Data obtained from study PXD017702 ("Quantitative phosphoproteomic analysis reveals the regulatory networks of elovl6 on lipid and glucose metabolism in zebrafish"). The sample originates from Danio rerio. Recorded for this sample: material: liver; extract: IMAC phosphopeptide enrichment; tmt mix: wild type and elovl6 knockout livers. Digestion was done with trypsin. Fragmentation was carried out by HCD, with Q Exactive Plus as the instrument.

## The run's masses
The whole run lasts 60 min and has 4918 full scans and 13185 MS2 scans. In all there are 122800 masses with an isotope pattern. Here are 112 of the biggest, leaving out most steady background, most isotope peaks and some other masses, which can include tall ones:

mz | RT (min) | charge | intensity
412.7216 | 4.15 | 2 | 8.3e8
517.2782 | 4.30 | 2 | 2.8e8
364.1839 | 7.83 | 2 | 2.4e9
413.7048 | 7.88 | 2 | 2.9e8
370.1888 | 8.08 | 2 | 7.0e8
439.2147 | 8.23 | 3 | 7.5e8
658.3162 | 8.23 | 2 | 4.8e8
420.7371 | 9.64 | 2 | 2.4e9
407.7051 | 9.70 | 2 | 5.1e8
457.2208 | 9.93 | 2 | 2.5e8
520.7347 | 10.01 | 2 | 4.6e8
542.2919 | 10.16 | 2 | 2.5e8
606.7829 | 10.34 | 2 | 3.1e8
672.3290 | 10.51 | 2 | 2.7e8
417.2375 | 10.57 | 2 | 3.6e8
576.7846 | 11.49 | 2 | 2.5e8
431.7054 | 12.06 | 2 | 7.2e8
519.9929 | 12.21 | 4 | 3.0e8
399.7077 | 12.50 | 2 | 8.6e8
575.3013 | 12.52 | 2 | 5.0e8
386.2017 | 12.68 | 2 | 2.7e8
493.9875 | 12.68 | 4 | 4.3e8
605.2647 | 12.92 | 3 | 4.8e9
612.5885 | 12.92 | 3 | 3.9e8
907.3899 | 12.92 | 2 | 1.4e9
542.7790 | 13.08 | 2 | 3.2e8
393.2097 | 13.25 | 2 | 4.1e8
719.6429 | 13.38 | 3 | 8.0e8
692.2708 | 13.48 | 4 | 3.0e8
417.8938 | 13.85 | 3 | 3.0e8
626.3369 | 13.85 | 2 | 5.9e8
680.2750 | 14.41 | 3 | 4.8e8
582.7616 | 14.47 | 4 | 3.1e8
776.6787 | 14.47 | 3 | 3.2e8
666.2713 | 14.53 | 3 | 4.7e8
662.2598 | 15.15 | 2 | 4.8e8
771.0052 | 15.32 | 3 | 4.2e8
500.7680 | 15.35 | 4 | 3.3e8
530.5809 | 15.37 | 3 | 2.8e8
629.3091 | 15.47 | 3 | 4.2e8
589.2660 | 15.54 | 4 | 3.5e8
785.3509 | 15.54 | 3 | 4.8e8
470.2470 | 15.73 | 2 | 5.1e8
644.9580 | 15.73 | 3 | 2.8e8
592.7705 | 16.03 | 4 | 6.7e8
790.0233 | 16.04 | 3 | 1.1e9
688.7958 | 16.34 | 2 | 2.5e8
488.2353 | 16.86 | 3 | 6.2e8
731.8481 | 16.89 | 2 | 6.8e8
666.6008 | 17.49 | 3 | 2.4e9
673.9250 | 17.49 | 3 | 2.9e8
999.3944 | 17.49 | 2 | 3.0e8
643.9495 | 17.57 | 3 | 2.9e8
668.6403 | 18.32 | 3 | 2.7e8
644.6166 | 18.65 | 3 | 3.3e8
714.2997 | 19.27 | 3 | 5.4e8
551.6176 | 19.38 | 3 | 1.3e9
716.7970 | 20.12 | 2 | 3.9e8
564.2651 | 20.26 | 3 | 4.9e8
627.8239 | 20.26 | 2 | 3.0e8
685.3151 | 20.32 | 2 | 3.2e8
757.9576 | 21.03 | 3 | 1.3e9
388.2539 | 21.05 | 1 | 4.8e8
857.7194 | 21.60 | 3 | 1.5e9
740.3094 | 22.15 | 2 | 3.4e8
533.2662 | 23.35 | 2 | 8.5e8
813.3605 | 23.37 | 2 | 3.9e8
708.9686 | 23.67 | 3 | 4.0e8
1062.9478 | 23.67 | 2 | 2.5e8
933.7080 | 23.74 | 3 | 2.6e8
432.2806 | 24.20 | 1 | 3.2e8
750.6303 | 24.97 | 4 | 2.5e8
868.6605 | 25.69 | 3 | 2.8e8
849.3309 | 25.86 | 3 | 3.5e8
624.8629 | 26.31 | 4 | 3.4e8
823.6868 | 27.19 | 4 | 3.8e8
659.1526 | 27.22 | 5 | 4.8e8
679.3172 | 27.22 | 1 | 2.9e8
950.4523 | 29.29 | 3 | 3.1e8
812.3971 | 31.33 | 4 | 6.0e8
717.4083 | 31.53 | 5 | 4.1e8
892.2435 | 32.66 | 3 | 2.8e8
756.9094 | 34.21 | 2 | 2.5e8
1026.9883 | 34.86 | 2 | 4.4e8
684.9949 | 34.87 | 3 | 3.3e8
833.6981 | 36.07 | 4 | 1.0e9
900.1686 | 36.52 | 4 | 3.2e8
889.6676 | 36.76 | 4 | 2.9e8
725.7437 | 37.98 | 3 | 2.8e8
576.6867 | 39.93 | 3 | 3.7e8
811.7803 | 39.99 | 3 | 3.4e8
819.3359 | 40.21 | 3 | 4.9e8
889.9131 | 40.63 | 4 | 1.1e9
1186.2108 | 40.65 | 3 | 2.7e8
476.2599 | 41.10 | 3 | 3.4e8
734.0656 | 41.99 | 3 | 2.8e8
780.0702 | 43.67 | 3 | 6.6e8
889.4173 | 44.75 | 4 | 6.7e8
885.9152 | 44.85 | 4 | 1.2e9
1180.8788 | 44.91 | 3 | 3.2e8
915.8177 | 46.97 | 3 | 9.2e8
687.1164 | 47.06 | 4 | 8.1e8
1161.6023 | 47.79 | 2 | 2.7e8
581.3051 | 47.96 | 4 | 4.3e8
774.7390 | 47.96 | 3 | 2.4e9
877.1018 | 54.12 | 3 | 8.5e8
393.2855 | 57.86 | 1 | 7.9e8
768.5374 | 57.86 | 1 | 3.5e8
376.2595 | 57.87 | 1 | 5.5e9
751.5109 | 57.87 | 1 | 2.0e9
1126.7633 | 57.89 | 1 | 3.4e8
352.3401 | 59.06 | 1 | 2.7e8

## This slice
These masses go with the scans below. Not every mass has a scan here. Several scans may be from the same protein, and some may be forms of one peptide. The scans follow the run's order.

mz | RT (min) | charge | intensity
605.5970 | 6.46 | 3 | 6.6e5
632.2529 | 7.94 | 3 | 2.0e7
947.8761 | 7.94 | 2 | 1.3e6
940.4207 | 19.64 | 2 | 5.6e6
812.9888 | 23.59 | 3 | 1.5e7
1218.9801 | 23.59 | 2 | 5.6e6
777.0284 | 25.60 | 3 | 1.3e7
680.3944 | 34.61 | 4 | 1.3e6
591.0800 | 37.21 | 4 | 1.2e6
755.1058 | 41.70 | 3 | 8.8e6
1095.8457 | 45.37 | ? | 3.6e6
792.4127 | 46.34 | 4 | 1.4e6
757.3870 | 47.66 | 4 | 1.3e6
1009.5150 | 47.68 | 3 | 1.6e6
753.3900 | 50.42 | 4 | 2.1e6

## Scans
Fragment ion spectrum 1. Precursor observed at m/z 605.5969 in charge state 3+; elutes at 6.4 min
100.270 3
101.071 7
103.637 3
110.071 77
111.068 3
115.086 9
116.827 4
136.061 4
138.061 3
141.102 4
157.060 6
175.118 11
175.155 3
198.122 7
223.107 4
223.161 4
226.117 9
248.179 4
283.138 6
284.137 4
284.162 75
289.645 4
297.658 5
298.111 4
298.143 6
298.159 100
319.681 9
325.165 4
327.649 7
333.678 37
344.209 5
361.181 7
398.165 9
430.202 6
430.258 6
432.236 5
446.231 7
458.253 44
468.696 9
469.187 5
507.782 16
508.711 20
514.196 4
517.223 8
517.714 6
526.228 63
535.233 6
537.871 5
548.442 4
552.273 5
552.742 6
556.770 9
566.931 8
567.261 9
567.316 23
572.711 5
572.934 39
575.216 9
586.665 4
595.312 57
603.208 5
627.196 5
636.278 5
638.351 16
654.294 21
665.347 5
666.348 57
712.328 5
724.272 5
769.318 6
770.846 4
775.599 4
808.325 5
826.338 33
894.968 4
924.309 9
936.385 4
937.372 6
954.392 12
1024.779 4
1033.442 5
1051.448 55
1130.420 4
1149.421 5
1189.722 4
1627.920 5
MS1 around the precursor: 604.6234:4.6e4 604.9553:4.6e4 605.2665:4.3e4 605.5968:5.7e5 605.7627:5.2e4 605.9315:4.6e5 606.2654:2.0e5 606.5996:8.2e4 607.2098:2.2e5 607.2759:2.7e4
Fragment annotation: 175.118 -> y1 +R | 361.181 -> y3 +GE | 924.309 -> y8 | 1149.421 -> y10 +PQ | 575.216 -> y10 2+ | 344.209 -> b1 +[TMT6plex]-N | 458.253 -> b2 +N | 595.312 -> b3 +H | 298.159 -> b3 2+ | 666.348 -> b4 +A | 333.678 -> b4 2+ | 446.231 -> b6 2+ +PQ | 430.202 -> y4-H3PO4 | 567.261 -> y5-H3PO4 | 284.137 -> y5-H3PO4 2+ | 654.294 -> y6-H3PO4 | 327.649 -> y6-H3PO4 2+ | 769.318 -> y7-H3PO4 | 826.338 -> y8-H3PO4 | 954.392 -> y9-H3PO4 | 1051.448 -> y10-H3PO4 | 526.228 -> y10-H3PO4 2+ | 289.645 -> b3-NH3 2+ | 325.165 -> b4-NH3 2+ | 430.258 -> a2 | 567.316 -> a3 | 638.351 -> a4 | 572.934 -> precursor-H3PO4 3+ | 198.122 -> int(PQ-CO) | 226.117 -> int(PQ) | 283.138 -> int(PQG) | 398.165 -> int(PQGD) | 101.071 -> immonium Q | 110.071 -> immonium H
Proposed sequence: [TMT6plex]-NNHAPQGDSHS[Phospho]GER
P(correct): 98%
From: AKT1 substrate 1 (proline-rich) (akt1s1, E7EY34)

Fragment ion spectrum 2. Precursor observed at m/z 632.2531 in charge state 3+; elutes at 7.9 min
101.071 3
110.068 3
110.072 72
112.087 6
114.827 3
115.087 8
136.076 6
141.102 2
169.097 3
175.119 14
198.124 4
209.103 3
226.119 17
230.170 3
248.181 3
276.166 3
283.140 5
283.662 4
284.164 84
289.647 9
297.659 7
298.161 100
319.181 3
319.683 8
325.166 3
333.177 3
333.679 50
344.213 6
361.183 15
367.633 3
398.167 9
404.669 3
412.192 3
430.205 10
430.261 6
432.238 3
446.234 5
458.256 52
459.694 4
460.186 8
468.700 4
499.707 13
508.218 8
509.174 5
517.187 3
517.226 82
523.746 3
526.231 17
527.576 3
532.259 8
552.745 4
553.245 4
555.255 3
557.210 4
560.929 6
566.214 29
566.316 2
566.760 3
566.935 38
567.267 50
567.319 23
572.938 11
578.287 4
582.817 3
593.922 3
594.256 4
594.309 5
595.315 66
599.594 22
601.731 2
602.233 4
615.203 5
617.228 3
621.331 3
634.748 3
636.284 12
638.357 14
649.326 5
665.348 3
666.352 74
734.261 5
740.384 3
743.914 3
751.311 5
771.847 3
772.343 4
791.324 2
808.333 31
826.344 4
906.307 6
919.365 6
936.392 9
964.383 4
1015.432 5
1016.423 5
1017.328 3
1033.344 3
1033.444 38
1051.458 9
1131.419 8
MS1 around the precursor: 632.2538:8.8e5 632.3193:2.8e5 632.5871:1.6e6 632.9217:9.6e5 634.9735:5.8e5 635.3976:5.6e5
Compared with scan 1, the neutral mass is about 79.97 Da heavier. Recurring here: scan 1's b2, b3, b3 2+, b4, b4 2+, b6 2+, y1 and y3. Moved by the same mass, divided by the ion's charge: that scan's y10 2+ to 615.203.
Fragment annotation: 175.119 -> y1 +R | 361.183 -> y3 +GE | 615.203 -> y10 2+ | 344.213 -> b1 +[TMT6plex]-N | 458.256 -> b2 +N | 595.315 -> b3 +H | 298.161 -> b3 2+ | 666.352 -> b4 +A | 333.679 -> b4 2+ | 446.234 -> b6 2+ +PQ | 532.259 -> b8 2+ +GD | 430.205 -> y4-H3PO4 | 567.267 -> y5-H3PO4 | 734.261 -> y6-H3PO4 | 367.633 -> y6-H3PO4 2+ | 906.307 -> y8-H3PO4 | 1131.419 -> y10-H3PO4 | 566.214 -> y10-H3PO4 2+ | 601.731 -> y11-H3PO4 2+ | 578.287 -> b3-NH3 | 289.647 -> b3-NH3 2+ | 649.326 -> b4-NH3 | 325.166 -> b4-NH3 2+ | 523.746 -> b8-NH3 2+ | 430.261 -> a2 | 567.319 -> a3 | 638.357 -> a4 | 599.594 -> precursor-H3PO4 3+ | 141.102 -> int(AP-CO) | 169.097 -> int(AP) | 198.124 -> int(PQ-CO) | 209.103 -> int(HA) | 226.119 -> int(PQ) | 283.140 -> int(PQG) | 398.167 -> int(PQGD) | 101.071 -> immonium Q | 110.072 -> immonium H | 112.087 -> immonium R-NH3 | 230.170 -> cleaved tag
Proposed sequence: [TMT6plex]-NNHAPQGDS[Phospho]HS[Phospho]GER
P(correct): 99%
From: AKT1 substrate 1 (proline-rich) (akt1s1, E7EY34)

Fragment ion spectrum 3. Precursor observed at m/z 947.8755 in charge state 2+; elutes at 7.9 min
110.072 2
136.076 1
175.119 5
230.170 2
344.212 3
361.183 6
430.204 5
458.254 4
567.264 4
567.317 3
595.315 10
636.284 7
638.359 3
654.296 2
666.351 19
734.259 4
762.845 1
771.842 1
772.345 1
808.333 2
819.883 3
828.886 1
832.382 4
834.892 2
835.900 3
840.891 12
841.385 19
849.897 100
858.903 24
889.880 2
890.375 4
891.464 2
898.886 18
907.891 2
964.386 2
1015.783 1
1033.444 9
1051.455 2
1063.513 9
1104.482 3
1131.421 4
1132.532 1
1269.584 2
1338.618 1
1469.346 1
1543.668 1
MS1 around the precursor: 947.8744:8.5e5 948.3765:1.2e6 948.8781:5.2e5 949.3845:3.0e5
The same neutral mass as scan 2, in a different charge state and at about the same time. The peaks in common include that scan's b1, b2, b3, b4, y1 and y3.
Fragment annotation: 175.119 -> y1 +R | 361.183 -> y3 +GE | 344.212 -> b1 +[TMT6plex]-N | 458.254 -> b2 +N | 595.315 -> b3 +H | 666.351 -> b4 +A | 891.464 -> b6 +PQ | 1063.513 -> b8 +GD | 430.204 -> y4-H3PO4 | 567.264 -> y5-H3PO4 | 734.259 -> y6-H3PO4 | 1131.421 -> y10-H3PO4 | 1132.532 -> b9-H3PO4 | 1269.584 -> b10-H3PO4 | 567.317 -> a3 | 638.359 -> a4 | 898.886 -> precursor-H3PO4 2+ | 110.072 -> immonium H | 230.170 -> cleaved tag
Proposed sequence: [TMT6plex]-NNHAPQGDS[Phospho]HS[Phospho]GER
P(correct): 99%
From: AKT1 substrate 1 (proline-rich) (akt1s1, E7EY34)

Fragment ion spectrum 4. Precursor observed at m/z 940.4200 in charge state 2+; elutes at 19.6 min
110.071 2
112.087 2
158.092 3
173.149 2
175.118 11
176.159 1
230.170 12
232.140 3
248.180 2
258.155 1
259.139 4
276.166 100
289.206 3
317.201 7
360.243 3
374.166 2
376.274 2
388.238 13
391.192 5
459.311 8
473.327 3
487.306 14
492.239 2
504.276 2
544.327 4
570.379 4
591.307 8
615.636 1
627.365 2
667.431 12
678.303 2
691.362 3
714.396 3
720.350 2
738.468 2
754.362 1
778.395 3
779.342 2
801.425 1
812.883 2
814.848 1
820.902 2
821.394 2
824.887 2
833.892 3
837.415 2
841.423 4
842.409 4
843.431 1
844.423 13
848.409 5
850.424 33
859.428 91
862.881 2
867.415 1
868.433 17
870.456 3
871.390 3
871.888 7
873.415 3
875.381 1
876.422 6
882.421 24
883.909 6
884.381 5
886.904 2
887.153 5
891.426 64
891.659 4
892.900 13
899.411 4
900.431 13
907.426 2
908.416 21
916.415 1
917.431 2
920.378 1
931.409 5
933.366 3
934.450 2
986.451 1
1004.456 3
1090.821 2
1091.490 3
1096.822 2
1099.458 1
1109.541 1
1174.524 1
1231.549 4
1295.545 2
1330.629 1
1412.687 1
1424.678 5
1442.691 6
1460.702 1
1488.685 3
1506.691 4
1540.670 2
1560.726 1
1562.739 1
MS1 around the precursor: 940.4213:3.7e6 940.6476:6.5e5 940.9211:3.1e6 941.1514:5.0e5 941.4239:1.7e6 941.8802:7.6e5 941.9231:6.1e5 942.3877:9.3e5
Fragment annotation: 175.118 -> y1 +R | 276.166 -> y2 +T | 391.192 -> y3 +D | 504.276 -> y4 +I | 591.307 -> y5 +S | 720.350 -> y6 +E | 848.409 -> y7 +Q | 317.201 -> b1 +[TMT6plex]-S | 388.238 -> b2 +A | 487.306 -> b3 +V | 544.327 -> b4 +G | 691.362 -> b5 +M[Oxidation] | 778.395 -> b6 +S | 158.092 -> y1-NH3 | 258.155 -> y2-H2O | 259.139 -> y2-NH3 | 374.166 -> y3-NH3 | 917.431 -> y8-H3PO4 | 1004.456 -> y9-H3PO4 | 1091.490 -> y10-H3PO4 | 1295.545 -> y12-H3PO4 | 627.365 -> b5-CH4SO | 714.396 -> b6-CH4SO | 801.425 -> b7-CH4SO | 934.450 -> b8-H3PO4 | 1506.691 -> b13-H3PO4 | 1540.670 -> b13-CH4SO | 289.206 -> a1 | 360.243 -> a2 | 459.311 -> a3 | 891.426 -> precursor-H3PO4 2+ | 908.416 -> precursor-CH4SO 2+ | 931.409 -> precursor-H2O 2+ | 112.087 -> immonium R-NH3 | 230.170 -> cleaved tag
Proposed sequence: [TMT6plex]-SAVGM[Oxidation]SSS[Phospho]QESIDTR
P(correct): 80%
Runners-up: [TMT6plex]-SAVGM[Oxidation]SS[Phospho]SQESIDTR (20%)
From: Caskin-2 isoform X1 (LOC100334642, A0AC58J4A0)

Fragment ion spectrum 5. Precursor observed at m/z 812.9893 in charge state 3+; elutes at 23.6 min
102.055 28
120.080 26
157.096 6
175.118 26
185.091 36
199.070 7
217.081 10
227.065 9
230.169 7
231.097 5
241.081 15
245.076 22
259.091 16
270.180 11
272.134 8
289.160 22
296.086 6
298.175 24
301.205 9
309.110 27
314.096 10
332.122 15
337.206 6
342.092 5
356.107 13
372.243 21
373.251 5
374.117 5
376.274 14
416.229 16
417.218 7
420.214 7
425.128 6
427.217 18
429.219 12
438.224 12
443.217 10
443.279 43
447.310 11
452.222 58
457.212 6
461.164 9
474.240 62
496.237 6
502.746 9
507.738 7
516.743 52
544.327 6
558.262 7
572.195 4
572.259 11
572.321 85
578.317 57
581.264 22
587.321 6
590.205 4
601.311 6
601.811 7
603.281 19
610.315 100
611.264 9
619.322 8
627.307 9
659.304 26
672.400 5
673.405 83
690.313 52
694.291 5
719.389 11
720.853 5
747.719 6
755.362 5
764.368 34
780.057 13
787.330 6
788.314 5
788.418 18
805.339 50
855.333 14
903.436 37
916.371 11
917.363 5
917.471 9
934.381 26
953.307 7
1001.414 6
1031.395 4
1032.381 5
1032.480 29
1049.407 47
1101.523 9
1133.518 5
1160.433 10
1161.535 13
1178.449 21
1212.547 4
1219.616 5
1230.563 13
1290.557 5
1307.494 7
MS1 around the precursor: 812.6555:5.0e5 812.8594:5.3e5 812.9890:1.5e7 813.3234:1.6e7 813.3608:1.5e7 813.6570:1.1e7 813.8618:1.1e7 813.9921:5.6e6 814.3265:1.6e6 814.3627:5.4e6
Fragment annotation: 175.118 -> y1 +R | 289.160 -> y2 +N | 417.218 -> y3 +Q | 474.240 -> y4 +G | 603.281 -> y5 +E | 690.313 -> y6 +S | 805.339 -> y7 +D | 934.381 -> y8 +E | 1049.407 -> y9 +D | 1178.449 -> y10 +E | 1307.494 -> y11 +E | 301.205 -> b1 +[TMT6plex]-A | 372.243 -> b2 +A | 443.279 -> b3 +A | 572.321 -> b4 +E | 719.389 -> b5 +F | 1001.414 -> b7 +S[Phospho]D | 272.134 -> y2-NH3 | 457.212 -> y4-NH3 | 787.330 -> y7-H2O | 788.314 -> y7-NH3 | 916.371 -> y8-H2O | 917.363 -> y8-NH3 | 1031.395 -> y9-H2O | 1032.381 -> y9-NH3 | 1160.433 -> y10-H2O | 903.436 -> b7-H3PO4 | 1032.480 -> b8-H3PO4 | 1290.557 -> b10-H3PO4 | 544.327 -> a4 | 199.070 -> int(SE-H2O) | 217.081 -> int(SE) | 227.065 -> int(DE-H2O) | 231.097 -> int(EE-CO) | 241.081 -> int(EE-H2O) | 245.076 -> int(DE) | 259.091 -> int(EE) | 356.107 -> int(DEE-H2O) | 374.117 -> int(DEE) | 102.055 -> immonium E | 120.080 -> immonium F | 230.169 -> cleaved tag
Proposed sequence: [TMT6plex]-AAAEFS[Phospho]DEEEDEDSEGQNR
P(correct): 99%
From: Striatin (strn, A1L1U1)

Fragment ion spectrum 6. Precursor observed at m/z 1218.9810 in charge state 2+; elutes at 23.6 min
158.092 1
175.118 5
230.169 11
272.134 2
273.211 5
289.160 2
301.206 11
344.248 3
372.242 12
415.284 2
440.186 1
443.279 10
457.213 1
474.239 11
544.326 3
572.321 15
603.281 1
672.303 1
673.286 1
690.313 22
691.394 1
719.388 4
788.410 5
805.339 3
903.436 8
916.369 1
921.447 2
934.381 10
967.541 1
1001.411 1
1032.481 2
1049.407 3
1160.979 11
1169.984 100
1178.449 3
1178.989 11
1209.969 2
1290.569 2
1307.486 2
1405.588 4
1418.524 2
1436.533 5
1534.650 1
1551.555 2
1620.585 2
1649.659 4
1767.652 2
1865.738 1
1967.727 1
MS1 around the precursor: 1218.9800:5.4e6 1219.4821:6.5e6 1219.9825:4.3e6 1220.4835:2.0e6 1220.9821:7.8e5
Same neutral mass as scan 5, in a different charge state and at about the same time. Shared peaks include scan 5's y4, y5, y6, y7, y8, y9, y10 and y11.
Fragment annotation: 175.118 -> y1 +R | 289.160 -> y2 +N | 474.239 -> y4 +GQ | 603.281 -> y5 +E | 690.313 -> y6 +S | 805.339 -> y7 +D | 934.381 -> y8 +E | 1049.407 -> y9 +D | 1178.449 -> y10 +E | 1307.486 -> y11 +E | 1436.533 -> y12 +E | 1551.555 -> y13 +D | 301.206 -> b1 +[TMT6plex]-A | 372.242 -> b2 +A | 443.279 -> b3 +A | 572.321 -> b4 +E | 719.388 -> b5 +F | 1001.411 -> b7 +S[Phospho]D | 158.092 -> y1-NH3 | 272.134 -> y2-NH3 | 457.213 -> y4-NH3 | 672.303 -> y6-H2O | 673.286 -> y6-NH3 | 916.369 -> y8-H2O | 1418.524 -> y12-H2O | 1620.585 -> y14-H3PO4 | 1767.652 -> y15-H3PO4 | 1967.727 -> y17-H3PO4 | 788.410 -> b6-H3PO4 | 903.436 -> b7-H3PO4 | 1032.481 -> b8-H3PO4 | 1290.569 -> b10-H3PO4 | 1405.588 -> b11-H3PO4 | 1649.659 -> b13-H3PO4 | 1865.738 -> b15-H3PO4 | 273.211 -> a1 | 344.248 -> a2 | 415.284 -> a3 | 544.326 -> a4 | 691.394 -> a5 | 1169.984 -> precursor-H3PO4 2+ | 1209.969 -> precursor-H2O 2+ | 230.169 -> cleaved tag
Proposed sequence: [TMT6plex]-AAAEFS[Phospho]DEEEDEDSEGQNR
P(correct): 99%
From: Striatin (strn, A1L1U1)

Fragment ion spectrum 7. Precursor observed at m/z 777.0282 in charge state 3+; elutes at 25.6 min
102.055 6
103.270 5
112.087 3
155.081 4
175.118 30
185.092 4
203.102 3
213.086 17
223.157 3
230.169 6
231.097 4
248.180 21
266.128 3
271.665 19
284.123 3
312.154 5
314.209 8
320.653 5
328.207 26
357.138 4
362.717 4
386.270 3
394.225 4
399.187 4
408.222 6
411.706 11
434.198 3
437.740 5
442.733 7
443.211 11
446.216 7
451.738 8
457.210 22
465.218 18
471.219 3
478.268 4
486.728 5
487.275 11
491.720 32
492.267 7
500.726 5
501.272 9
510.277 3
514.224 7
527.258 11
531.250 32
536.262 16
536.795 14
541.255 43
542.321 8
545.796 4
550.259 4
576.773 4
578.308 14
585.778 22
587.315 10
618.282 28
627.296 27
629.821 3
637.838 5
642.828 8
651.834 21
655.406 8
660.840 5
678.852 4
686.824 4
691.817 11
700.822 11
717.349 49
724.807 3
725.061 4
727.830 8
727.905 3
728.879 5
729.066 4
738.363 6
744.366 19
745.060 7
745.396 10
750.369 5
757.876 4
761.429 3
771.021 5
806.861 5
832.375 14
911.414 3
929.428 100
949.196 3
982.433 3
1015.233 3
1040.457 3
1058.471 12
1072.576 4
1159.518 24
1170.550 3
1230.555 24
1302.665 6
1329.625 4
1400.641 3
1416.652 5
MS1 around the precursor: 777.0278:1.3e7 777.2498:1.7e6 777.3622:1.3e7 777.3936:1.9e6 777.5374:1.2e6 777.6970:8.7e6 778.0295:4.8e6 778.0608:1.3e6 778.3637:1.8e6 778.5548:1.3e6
Fragment annotation: 175.118 -> y1 +R | 434.198 -> y4 +GSD | 531.250 -> y5 +P | 266.128 -> y5 2+ | 618.282 -> y6 +S | 717.349 -> y7 +V | 832.375 -> y8 +D | 929.428 -> y9 +P | 465.218 -> y9 2+ | 1058.471 -> y10 +E | 1159.518 -> y11 +T | 1230.555 -> y12 +A | 1329.625 -> y13 +V | 1416.652 -> y14 +S | 386.270 -> b1 +[TMT6plex]-R | 320.653 -> b3 2+ +SS[Phospho] | 457.210 -> b5 2+ +IC[Carbamidomethyl] | 500.726 -> b6 2+ +S | 550.259 -> b7 2+ +V | 1170.550 -> b8 +A | 585.778 -> b8 2+ | 1400.641 -> b10 +TE | 700.822 -> b10 2+ | 806.861 -> b12 2+ +PD | 514.224 -> y5-NH3 | 911.414 -> y9-H2O | 1040.457 -> y10-H2O | 542.321 -> b3-H3PO4 | 271.665 -> b3-H3PO4 2+ | 655.406 -> b4-H3PO4 | 328.207 -> b4-H3PO4 2+ | 408.222 -> b5-H3PO4 2+ | 982.433 -> b6-H2O | 451.738 -> b6-H3PO4 2+ | 491.720 -> b6-H2O 2+ | 501.272 -> b7-H3PO4 2+ | 541.255 -> b7-H2O 2+ | 1072.576 -> b8-H3PO4 | 536.795 -> b8-H3PO4 2+ | 576.773 -> b8-H2O 2+ | 587.315 -> b9-H3PO4 2+ | 627.296 -> b9-H2O 2+ | 1302.665 -> b10-H3PO4 | 651.834 -> b10-H3PO4 2+ | 691.817 -> b10-H2O 2+ | 757.876 -> b12-H3PO4 2+ | 744.366 -> precursor-H3PO4 3+ | 771.021 -> precursor-H2O 3+ | 155.081 -> int(PG) | 185.092 -> int(SP) | 203.102 -> int(TE-CO) | 213.086 -> int(PD) | 231.097 -> int(TE) | 312.154 -> int(PDV) | 357.138 -> int(PGSD) | 399.187 -> int(ATEP) | 102.055 -> immonium E | 112.087 -> immonium R-NH3 | 230.169 -> cleaved tag
Proposed sequence: [TMT6plex]-RSS[Phospho]IC[Carbamidomethyl]SVATEPDVSPGSDR
P(correct): 65%
Runners-up: [TMT6plex]-RS[Phospho]SIC[Carbamidomethyl]SVATEPDVSPGSDR (35%)
From: St5 protein (dennd2b, Q6DG80)

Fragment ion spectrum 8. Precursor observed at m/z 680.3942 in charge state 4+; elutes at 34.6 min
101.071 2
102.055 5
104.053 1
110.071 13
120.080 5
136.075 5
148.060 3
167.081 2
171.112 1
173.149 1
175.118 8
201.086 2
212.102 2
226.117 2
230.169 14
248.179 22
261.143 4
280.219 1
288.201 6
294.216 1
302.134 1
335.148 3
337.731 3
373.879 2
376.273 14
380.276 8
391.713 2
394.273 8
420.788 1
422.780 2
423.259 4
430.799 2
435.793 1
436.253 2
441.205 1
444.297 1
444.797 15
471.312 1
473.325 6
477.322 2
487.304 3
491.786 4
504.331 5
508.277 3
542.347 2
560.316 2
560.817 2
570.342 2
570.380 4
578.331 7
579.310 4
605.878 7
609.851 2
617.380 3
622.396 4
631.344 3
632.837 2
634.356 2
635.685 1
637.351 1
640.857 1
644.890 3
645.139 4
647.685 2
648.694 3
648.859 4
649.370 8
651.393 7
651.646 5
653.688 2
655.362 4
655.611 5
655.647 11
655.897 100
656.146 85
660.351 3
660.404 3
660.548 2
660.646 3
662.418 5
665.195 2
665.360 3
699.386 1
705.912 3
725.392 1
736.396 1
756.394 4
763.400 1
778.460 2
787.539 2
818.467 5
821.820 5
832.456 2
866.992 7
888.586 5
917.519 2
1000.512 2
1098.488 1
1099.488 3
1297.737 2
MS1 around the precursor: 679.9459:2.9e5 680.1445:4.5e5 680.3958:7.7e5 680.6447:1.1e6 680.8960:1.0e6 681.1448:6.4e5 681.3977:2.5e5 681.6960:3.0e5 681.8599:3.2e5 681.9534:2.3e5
Fragment annotation: 175.118 -> y1 +R | 288.201 -> y2 +L | 294.216 -> b1 2+ +[TMT6plex]-K[TMT6plex] | 337.731 -> b2 2+ +S | 787.539 -> b3 +I | 394.273 -> b3 2+ | 888.586 -> b4 +T | 444.797 -> b4 2+ | 605.878 -> b7 2+ +PPQ | 662.418 -> b8 2+ +L | 622.396 -> b11 3+ +PSK[TMT6plex] | 756.394 -> y7-H3PO4 | 1297.737 -> y10-H3PO4 | 649.370 -> y10-H3PO4 2+ | 705.912 -> y11-H3PO4 2+ | 818.467 -> y13-H3PO4 2+ | 866.992 -> y14-H3PO4 2+ | 917.519 -> y15-H3PO4 2+ | 435.793 -> b4-H2O 2+ | 655.897 -> precursor-H3PO4 4+ | 436.253 -> int(PPQL) | 542.347 -> int(PSK[TMT6plex]) | 101.071 -> immonium Q | 230.169 -> cleaved tag | 656.146 -> precursor-H3PO4 4+ iso1
Proposed sequence: [TMT6plex]-K[TMT6plex]SITPPQLPSK[TMT6plex]PSSQS[Phospho]LR
P(correct): 40%
Runners-up: [TMT6plex]-K[TMT6plex]SITPPQLPSK[TMT6plex]PS[Phospho]SQSLR (25%); [TMT6plex]-K[TMT6plex]SITPPQLPSK[TMT6plex]PSS[Phospho]QSLR (25%)
From: St5 protein (dennd2b, Q6DG80)

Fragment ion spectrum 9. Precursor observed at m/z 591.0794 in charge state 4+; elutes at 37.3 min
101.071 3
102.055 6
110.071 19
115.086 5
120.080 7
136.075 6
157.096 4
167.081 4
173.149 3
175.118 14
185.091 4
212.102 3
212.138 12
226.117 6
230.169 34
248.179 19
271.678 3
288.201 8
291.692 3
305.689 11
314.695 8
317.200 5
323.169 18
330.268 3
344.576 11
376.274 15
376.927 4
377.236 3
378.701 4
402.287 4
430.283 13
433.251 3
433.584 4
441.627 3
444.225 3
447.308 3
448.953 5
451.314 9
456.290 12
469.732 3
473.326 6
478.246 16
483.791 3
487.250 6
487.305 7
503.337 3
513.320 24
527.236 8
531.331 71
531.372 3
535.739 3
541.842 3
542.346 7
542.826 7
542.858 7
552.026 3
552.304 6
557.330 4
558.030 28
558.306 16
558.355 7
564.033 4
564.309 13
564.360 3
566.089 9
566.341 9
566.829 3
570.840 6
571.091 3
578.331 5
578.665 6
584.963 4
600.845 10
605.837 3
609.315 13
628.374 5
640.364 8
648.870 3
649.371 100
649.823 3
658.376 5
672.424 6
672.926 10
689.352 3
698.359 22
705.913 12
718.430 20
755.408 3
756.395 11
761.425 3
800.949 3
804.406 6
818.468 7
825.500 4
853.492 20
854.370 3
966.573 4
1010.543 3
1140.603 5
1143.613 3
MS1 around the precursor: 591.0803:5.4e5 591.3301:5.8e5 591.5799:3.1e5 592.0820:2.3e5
Fragment annotation: 175.118 -> y1 +R | 288.201 -> y2 +L | 854.370 -> y7 | 698.359 -> y10 2+ +PSK[TMT6plex] | 317.200 -> b1 +[TMT6plex]-S | 430.283 -> b2 +I | 531.331 -> b3 +T | 853.492 -> b6 +PPQ | 966.573 -> b7 +L | 756.395 -> y7-H3PO4 | 378.701 -> y7-H3PO4 2+ | 557.330 -> y8-H3PO4 2+ | 600.845 -> y9-H3PO4 2+ | 649.371 -> y10-H3PO4 2+ | 689.352 -> y10-H2O 2+ | 705.913 -> y11-H3PO4 2+ | 818.468 -> y13-H3PO4 2+ | 513.320 -> b3-H2O | 402.287 -> a2 | 503.337 -> a3 | 825.500 -> a6 | 323.169 -> int(PPQ) | 542.346 -> int(PSK[TMT6plex]) | 101.071 -> immonium Q | 230.169 -> cleaved tag
Proposed sequence: [TMT6plex]-SITPPQLPSK[TMT6plex]PSSQS[Phospho]LR
P(correct): 45%
Runners-up: [TMT6plex]-SITPPQLPSK[TMT6plex]PSS[Phospho]QSLR (30%); [TMT6plex]-SITPPQLPSK[TMT6plex]PS[Phospho]SQSLR (25%)
From: St5 protein (dennd2b, Q6DG80)

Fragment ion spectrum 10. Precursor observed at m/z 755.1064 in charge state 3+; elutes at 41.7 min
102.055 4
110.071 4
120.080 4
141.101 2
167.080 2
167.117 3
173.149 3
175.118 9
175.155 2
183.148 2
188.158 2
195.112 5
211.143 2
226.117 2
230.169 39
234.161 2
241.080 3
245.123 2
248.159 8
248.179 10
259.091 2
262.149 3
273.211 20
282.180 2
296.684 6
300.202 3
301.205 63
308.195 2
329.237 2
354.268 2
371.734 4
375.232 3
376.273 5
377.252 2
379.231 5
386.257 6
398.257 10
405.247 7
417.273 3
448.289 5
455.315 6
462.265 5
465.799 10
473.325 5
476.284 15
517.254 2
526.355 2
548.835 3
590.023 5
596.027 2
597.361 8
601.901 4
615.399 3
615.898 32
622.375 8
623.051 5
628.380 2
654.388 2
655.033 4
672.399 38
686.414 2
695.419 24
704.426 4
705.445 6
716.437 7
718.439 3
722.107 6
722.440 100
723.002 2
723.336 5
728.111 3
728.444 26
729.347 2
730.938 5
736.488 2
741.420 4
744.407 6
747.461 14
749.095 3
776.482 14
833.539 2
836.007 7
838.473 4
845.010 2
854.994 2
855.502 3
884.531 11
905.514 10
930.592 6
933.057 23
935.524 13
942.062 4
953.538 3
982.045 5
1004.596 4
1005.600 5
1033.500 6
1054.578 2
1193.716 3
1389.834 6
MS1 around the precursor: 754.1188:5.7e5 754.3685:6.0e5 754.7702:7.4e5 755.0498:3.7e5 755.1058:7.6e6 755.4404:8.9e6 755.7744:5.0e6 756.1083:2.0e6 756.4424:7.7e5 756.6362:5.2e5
Fragment annotation: 175.118 -> y1 +R | 262.149 -> y2 +S | 375.232 -> y3 +L | 462.265 -> y4 +S | 672.399 -> y6 +PL | 1033.500 -> y9 +PPS[Phospho] | 517.254 -> y9 2+ | 744.407 -> y11 2+ +PK[TMT6plex] | 982.045 -> y16 2+ | 655.033 -> y16 3+ | 301.205 -> b1 +[TMT6plex]-A | 398.257 -> b2 +P | 705.445 -> b5 +PPL | 776.482 -> b6 +A | 615.898 -> b8 2+ +PK[TMT6plex] | 245.123 -> y2-NH3 | 654.388 -> y6-H2O | 741.420 -> y7-H3PO4 | 838.473 -> y8-H3PO4 | 935.524 -> y9-H3PO4 | 1389.834 -> y11-H3PO4 | 695.419 -> y11-H3PO4 2+ | 730.938 -> y12-H3PO4 2+ | 836.007 -> y14-H3PO4 2+ | 884.531 -> y15-H3PO4 2+ | 933.057 -> y16-H3PO4 2+ | 747.461 -> b11-H3PO4 2+ | 273.211 -> a1 | 722.440 -> precursor-H3PO4 3+ | 749.095 -> precursor-H2O 3+ | 167.117 -> int(PP-CO) | 183.148 -> int(PL-CO) | 195.112 -> int(PP) | 211.143 -> int(PL) | 282.180 -> int(PLA) | 308.195 -> int(PPL) | 379.231 -> int(PPLA) | 405.247 -> int(PPPL) | 455.315 -> int(PK[TMT6plex]) | 476.284 -> int(PPPLA) | 526.355 -> int(APK[TMT6plex]) | 736.488 -> int(PLAPK[TMT6plex]) | 833.539 -> int(PPLAPK[TMT6plex]) | 230.169 -> cleaved tag
Proposed sequence: [TMT6plex]-APPPLAPK[TMT6plex]PPS[Phospho]PLSLSR
P(correct): 99%
From: Caskin-2 isoform X1 (LOC100334642, A0AC58J4A0)

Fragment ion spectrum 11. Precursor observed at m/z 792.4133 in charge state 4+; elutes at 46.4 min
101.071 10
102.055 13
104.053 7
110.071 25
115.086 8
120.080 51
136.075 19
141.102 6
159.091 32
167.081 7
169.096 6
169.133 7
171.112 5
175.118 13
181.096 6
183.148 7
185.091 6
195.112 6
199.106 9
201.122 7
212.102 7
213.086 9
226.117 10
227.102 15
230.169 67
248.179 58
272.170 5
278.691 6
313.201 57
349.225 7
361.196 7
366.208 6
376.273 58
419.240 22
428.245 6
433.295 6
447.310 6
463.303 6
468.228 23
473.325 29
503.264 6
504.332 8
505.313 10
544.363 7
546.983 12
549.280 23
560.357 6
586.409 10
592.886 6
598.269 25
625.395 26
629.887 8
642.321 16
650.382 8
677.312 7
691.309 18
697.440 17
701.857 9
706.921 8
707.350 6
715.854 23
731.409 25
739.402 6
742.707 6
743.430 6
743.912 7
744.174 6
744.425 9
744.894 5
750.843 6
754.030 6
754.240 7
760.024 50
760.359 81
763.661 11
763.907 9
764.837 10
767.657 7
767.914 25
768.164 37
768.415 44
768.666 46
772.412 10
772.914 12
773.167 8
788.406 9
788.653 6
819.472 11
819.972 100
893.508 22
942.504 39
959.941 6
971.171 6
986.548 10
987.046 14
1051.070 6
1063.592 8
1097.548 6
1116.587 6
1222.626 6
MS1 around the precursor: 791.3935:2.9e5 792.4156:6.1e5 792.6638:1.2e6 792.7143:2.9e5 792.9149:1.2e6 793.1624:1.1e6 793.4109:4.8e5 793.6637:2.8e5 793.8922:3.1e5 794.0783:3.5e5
Fragment annotation: 376.273 -> y1 +K[TMT6plex] | 505.313 -> y2 +E | 731.409 -> y4 +PE | 366.208 -> y4 2+ | 942.504 -> y6 +PN | 650.382 -> y7 2+ +K[TMT6plex] | 706.921 -> y8 2+ +I | 819.972 -> y10 2+ +PE | 546.983 -> y10 3+ | 893.508 -> y11 2+ +F | 986.548 -> y12 2+ +W | 1051.070 -> y13 2+ +E | 1116.587 -> y14 2+ +M | 1222.626 -> y16 2+ +PD | 278.691 -> b3 2+ +[TMT6plex]-RLG | 468.228 -> b6 2+ +S[Phospho]PD | 598.269 -> b8 2+ +ME | 691.309 -> b9 2+ +W | 764.837 -> b10 2+ +F | 625.395 -> b4-H3PO4 | 313.201 -> b4-H3PO4 2+ | 419.240 -> b6-H3PO4 2+ | 1097.548 -> b8-H3PO4 | 549.280 -> b8-H3PO4 2+ | 642.321 -> b9-H3PO4 2+ | 715.854 -> b10-H3PO4 2+ | 767.914 -> precursor-H3PO4 4+ | 171.112 -> int(LG) | 185.091 -> int(PD-CO) | 199.106 -> int(PE-CO) | 212.102 -> int(PN) | 213.086 -> int(PD) | 227.102 -> int(PE) | 697.440 -> int(PEIK[TMT6plex]) | 102.055 -> immonium E | 104.053 -> immonium M | 120.080 -> immonium F | 159.091 -> immonium W | 230.169 -> cleaved tag | 768.164 -> precursor-H3PO4 4+ iso1 | 768.415 -> precursor-H3PO4 4+ iso2 | 768.666 -> precursor-H3PO4 4+ iso3 | 987.046 -> y12 2+ iso1
Proposed sequence: [TMT6plex]-RLGS[Phospho]PDMEWFPEIK[TMT6plex]PNPEEK[TMT6plex]
P(correct): 99%
From: Serine/threonine-protein phosphatase 6 regulatory subunit 2 isoform X1 (ppp6r2b, A0AC58HWN3)

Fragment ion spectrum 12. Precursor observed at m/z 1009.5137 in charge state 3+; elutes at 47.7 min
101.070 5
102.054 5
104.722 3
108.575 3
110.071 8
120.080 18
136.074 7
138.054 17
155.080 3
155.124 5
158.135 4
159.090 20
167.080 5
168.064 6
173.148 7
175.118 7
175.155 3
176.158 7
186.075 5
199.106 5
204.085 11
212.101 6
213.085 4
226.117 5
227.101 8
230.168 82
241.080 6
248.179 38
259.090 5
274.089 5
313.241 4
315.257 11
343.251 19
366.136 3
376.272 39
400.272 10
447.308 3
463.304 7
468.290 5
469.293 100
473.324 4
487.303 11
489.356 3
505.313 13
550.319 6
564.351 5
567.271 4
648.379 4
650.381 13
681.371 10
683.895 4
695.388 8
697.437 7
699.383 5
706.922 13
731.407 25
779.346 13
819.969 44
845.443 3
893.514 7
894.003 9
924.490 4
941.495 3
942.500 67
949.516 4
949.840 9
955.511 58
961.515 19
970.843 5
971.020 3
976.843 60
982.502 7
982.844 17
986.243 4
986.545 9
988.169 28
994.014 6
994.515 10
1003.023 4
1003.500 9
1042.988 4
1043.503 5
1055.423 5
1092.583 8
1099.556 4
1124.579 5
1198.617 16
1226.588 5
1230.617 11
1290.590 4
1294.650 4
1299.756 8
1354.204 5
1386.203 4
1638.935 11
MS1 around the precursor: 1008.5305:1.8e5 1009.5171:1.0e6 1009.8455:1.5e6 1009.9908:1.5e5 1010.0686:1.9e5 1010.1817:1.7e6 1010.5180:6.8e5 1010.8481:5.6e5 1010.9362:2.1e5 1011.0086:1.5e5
Against scan 11, this peptide measures about 140.10 Da lighter. The peaks in common include that scan's y1, y2, y4, y6, y7 2+, y8 2+, y10 2+ and y12 2+.
Fragment annotation: 376.272 -> y1 +K[TMT6plex] | 505.313 -> y2 +E | 731.407 -> y4 +PE | 845.443 -> y5 +N | 942.500 -> y6 +P | 1299.756 -> y7 +K[TMT6plex] | 650.381 -> y7 2+ | 706.922 -> y8 2+ +I | 1638.935 -> y10 +PE | 819.969 -> y10 2+ | 986.545 -> y12 2+ +WF | 1124.579 -> y14 2+ +M[Oxidation]E | 1230.617 -> y16 2+ +PD | 343.251 -> b1 +[TMT6plex]-L | 400.272 -> b2 +G | 567.271 -> b3 +S[Phospho] | 779.346 -> b5 +PD | 1055.423 -> b7 +M[Oxidation]E | 487.303 -> y2-H2O | 924.490 -> y6-H2O | 1092.583 -> y14-CH4SO 2+ | 1198.617 -> y16-CH4SO 2+ | 469.293 -> b3-H3PO4 | 681.371 -> b5-H3PO4 | 1290.590 -> b9-H3PO4 | 994.014 -> b13-H3PO4 2+ | 1099.556 -> b15-H3PO4 2+ | 315.257 -> a1 | 976.843 -> precursor-H3PO4 3+ | 988.169 -> precursor-CH4SO 3+ | 1003.500 -> precursor-H2O 3+ | 199.106 -> int(PE-CO) | 212.101 -> int(PN) | 213.085 -> int(PD) | 227.101 -> int(PE) | 241.080 -> int(EE-H2O) | 259.090 -> int(EE) | 697.437 -> int(PEIK[TMT6plex]) | 102.054 -> immonium E | 120.080 -> immonium F | 159.090 -> immonium W | 230.168 -> cleaved tag | 994.515 -> b13-H3PO4 2+ iso1
Proposed sequence: [TMT6plex]-LGS[Phospho]PDM[Oxidation]EWFPEIK[TMT6plex]PNPEEK[TMT6plex]
P(correct): 99%
From: Serine/threonine-protein phosphatase 6 regulatory subunit 2 isoform X1 (ppp6r2b, A0AC58HWN3)

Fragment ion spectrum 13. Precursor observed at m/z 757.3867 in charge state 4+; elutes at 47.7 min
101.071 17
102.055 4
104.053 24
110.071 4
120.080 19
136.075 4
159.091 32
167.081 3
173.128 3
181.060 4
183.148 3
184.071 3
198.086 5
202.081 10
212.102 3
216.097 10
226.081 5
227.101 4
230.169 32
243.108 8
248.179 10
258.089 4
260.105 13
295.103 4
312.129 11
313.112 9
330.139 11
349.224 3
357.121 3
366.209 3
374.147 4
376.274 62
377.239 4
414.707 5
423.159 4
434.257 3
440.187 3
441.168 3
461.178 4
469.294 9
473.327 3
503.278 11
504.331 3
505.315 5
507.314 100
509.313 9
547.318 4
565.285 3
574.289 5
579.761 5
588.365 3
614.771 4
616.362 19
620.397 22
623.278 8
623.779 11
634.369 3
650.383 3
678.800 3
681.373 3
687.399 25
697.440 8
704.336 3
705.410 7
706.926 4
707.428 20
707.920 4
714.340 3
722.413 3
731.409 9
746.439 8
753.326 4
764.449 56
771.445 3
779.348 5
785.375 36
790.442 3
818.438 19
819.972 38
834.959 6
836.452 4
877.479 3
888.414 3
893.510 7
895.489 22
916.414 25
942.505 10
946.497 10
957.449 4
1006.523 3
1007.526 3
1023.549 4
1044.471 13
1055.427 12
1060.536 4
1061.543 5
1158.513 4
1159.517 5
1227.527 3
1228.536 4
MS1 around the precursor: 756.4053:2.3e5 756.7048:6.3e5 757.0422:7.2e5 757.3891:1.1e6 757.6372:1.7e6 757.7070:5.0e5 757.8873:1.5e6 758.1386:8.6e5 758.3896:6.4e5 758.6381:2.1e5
The same neutral mass as scan 12, in a different charge state and at about the same time. Shared peaks include scan 12's b7, y1, y2, y4, y6, y7 2+, y8 2+ and y10 2+.
Fragment annotation: 376.274 -> y1 +K[TMT6plex] | 505.315 -> y2 +E | 731.409 -> y4 +PE | 366.209 -> y4 2+ | 942.505 -> y6 +PN | 650.383 -> y7 2+ +K[TMT6plex] | 706.926 -> y8 2+ +I | 771.445 -> y9 2+ +E | 819.972 -> y10 2+ +P | 893.510 -> y11 2+ +F | 779.348 -> b5 | 1055.427 -> b7 +M[Oxidation]E | 469.294 -> b3-H3PO4 | 681.373 -> b5-H3PO4 | 957.449 -> b7-H3PO4 | 697.440 -> int(PEIK[TMT6plex]) | 102.055 -> immonium E | 104.053 -> immonium M | 120.080 -> immonium F | 159.091 -> immonium W | 230.169 -> cleaved tag
Proposed sequence: [TMT6plex]-LGS[Phospho]PDM[Oxidation]EWFPEIK[TMT6plex]PNPEEK[TMT6plex]
P(correct): 99%
From: Serine/threonine-protein phosphatase 6 regulatory subunit 2 isoform X1 (ppp6r2b, A0AC58HWN3)

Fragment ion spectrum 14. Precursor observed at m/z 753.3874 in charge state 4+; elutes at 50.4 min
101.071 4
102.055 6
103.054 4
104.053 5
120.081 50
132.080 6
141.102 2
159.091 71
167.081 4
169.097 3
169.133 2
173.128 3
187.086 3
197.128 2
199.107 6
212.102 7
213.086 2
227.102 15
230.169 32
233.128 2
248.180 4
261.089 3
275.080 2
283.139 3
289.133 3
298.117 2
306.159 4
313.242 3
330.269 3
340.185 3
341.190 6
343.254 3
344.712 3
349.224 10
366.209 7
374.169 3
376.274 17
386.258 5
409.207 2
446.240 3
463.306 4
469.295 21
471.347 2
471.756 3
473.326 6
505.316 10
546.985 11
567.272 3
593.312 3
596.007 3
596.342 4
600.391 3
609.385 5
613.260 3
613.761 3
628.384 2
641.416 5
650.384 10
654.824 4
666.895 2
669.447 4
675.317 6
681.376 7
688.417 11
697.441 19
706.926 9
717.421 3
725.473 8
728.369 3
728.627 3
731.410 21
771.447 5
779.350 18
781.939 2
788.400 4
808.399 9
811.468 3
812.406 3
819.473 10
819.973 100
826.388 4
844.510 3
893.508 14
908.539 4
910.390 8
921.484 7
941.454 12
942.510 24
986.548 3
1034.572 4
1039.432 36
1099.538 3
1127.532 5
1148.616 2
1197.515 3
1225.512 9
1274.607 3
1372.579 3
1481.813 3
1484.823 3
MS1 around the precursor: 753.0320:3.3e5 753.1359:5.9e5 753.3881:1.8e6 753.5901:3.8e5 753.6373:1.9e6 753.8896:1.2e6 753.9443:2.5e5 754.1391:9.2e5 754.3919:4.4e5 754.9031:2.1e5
Against scan 13, the neutral mass is about 16.00 Da lighter. Recurring here: that scan's y4, y4 2+, y6, y7 2+, y8 2+, y9 2+, y10 2+ and y11 2+. Moved by the same mass: that scan's b7 to 1039.432.
Fragment annotation: 376.274 -> y1 +K[TMT6plex] | 505.316 -> y2 +E | 731.410 -> y4 +PE | 366.209 -> y4 2+ | 942.510 -> y6 +PN | 471.756 -> y6 2+ | 650.384 -> y7 2+ +K[TMT6plex] | 706.926 -> y8 2+ +I | 771.447 -> y9 2+ +E | 819.973 -> y10 2+ +P | 546.985 -> y10 3+ | 893.508 -> y11 2+ +F | 596.007 -> y11 3+ | 986.548 -> y12 2+ +W | 343.254 -> b1 +[TMT6plex]-L | 567.272 -> b3 +GS[Phospho] | 779.350 -> b5 +PD | 910.390 -> b6 +M | 1039.432 -> b7 +E | 1225.512 -> b8 +W | 1372.579 -> b9 +F | 811.468 -> y10-NH3 2+ | 469.295 -> b3-H3PO4 | 681.376 -> b5-H3PO4 | 941.454 -> b7-H3PO4 | 1127.532 -> b8-H3PO4 | 1274.607 -> b9-H3PO4 | 1197.515 -> a8 | 199.107 -> int(PE-CO) | 212.102 -> int(PN) | 213.086 -> int(PD) | 227.102 -> int(PE) | 261.089 -> int(ME) | 340.185 -> int(PEI) | 374.169 -> int(FPE) | 471.347 -> int(IK[TMT6plex]) | 600.391 -> int(EIK[TMT6plex]) | 697.441 -> int(PEIK[TMT6plex]) | 908.539 -> int(PEIK[TMT6plex]PN) | 102.055 -> immonium E | 104.053 -> immonium M | 120.081 -> immonium F | 159.091 -> immonium W | 230.169 -> cleaved tag | 596.342 -> y11 3+ iso1
Proposed sequence: [TMT6plex]-LGS[Phospho]PDMEWFPEIK[TMT6plex]PNPEEK[TMT6plex]
P(correct): 99%
From: Serine/threonine-protein phosphatase 6 regulatory subunit 2 isoform X1 (ppp6r2b, A0AC58HWN3)

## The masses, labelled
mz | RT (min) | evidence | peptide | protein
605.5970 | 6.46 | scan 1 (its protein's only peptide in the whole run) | [TMT6plex]-NNHAPQGDSHS[Phospho]GER | akt1s1 (rests on one peptide)
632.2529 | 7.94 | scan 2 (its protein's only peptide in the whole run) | [TMT6plex]-NNHAPQGDS[Phospho]HS[Phospho]GER | akt1s1 (rests on one peptide)
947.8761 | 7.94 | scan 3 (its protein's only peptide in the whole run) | [TMT6plex]-NNHAPQGDS[Phospho]HS[Phospho]GER | akt1s1 (rests on one peptide)
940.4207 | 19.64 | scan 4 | [TMT6plex]-SAVGM[Oxidation]SSS[Phospho]QESIDTR (site uncertain) | Caskin-2 isoform X1 (A0AC58J4A0)
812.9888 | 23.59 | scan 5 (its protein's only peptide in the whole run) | [TMT6plex]-AAAEFS[Phospho]DEEEDEDSEGQNR | strn (rests on one peptide)
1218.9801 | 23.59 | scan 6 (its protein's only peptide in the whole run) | [TMT6plex]-AAAEFS[Phospho]DEEEDEDSEGQNR | strn (rests on one peptide)
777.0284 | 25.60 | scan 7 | [TMT6plex]-RSS[Phospho]IC[Carbamidomethyl]SVATEPDVSPGSDR (site uncertain) | dennd2b
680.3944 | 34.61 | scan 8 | [TMT6plex]-K[TMT6plex]SITPPQLPSK[TMT6plex]PSSQS[Phospho]LR (site uncertain) | dennd2b
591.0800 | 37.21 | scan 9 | [TMT6plex]-SITPPQLPSK[TMT6plex]PSSQS[Phospho]LR (site uncertain) | dennd2b
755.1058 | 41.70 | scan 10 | [TMT6plex]-APPPLAPK[TMT6plex]PPS[Phospho]PLSLSR | Caskin-2 isoform X1 (A0AC58J4A0)
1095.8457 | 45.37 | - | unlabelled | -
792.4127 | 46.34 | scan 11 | [TMT6plex]-RLGS[Phospho]PDMEWFPEIK[TMT6plex]PNPEEK[TMT6plex] | ppp6r2b
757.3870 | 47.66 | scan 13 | [TMT6plex]-LGS[Phospho]PDM[Oxidation]EWFPEIK[TMT6plex]PNPEEK[TMT6plex] | ppp6r2b
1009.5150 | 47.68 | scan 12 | [TMT6plex]-LGS[Phospho]PDM[Oxidation]EWFPEIK[TMT6plex]PNPEEK[TMT6plex] | ppp6r2b
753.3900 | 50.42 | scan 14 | [TMT6plex]-LGS[Phospho]PDMEWFPEIK[TMT6plex]PNPEEK[TMT6plex] | ppp6r2b

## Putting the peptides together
- Scans 4 and 10: 2 peptides of Caskin-2 isoform X1 (LOC100334642, A0AC58J4A0). These scans cover residues 743-757 and 1142-1158 of its 1285 residues.
- Scans 7, 8 and 9: 3 peptides of St5 protein (dennd2b, Q6DG80). These scans cover residues 331-349 and 524-541 of its 1125 residues.
- Scans 11, 12, 13 and 14: 2 peptides of Serine/threonine-protein phosphatase 6 regulatory subunit 2 isoform X1 (ppp6r2b, A0AC58HWN3). These scans cover residues 642-661 of its 861 residues.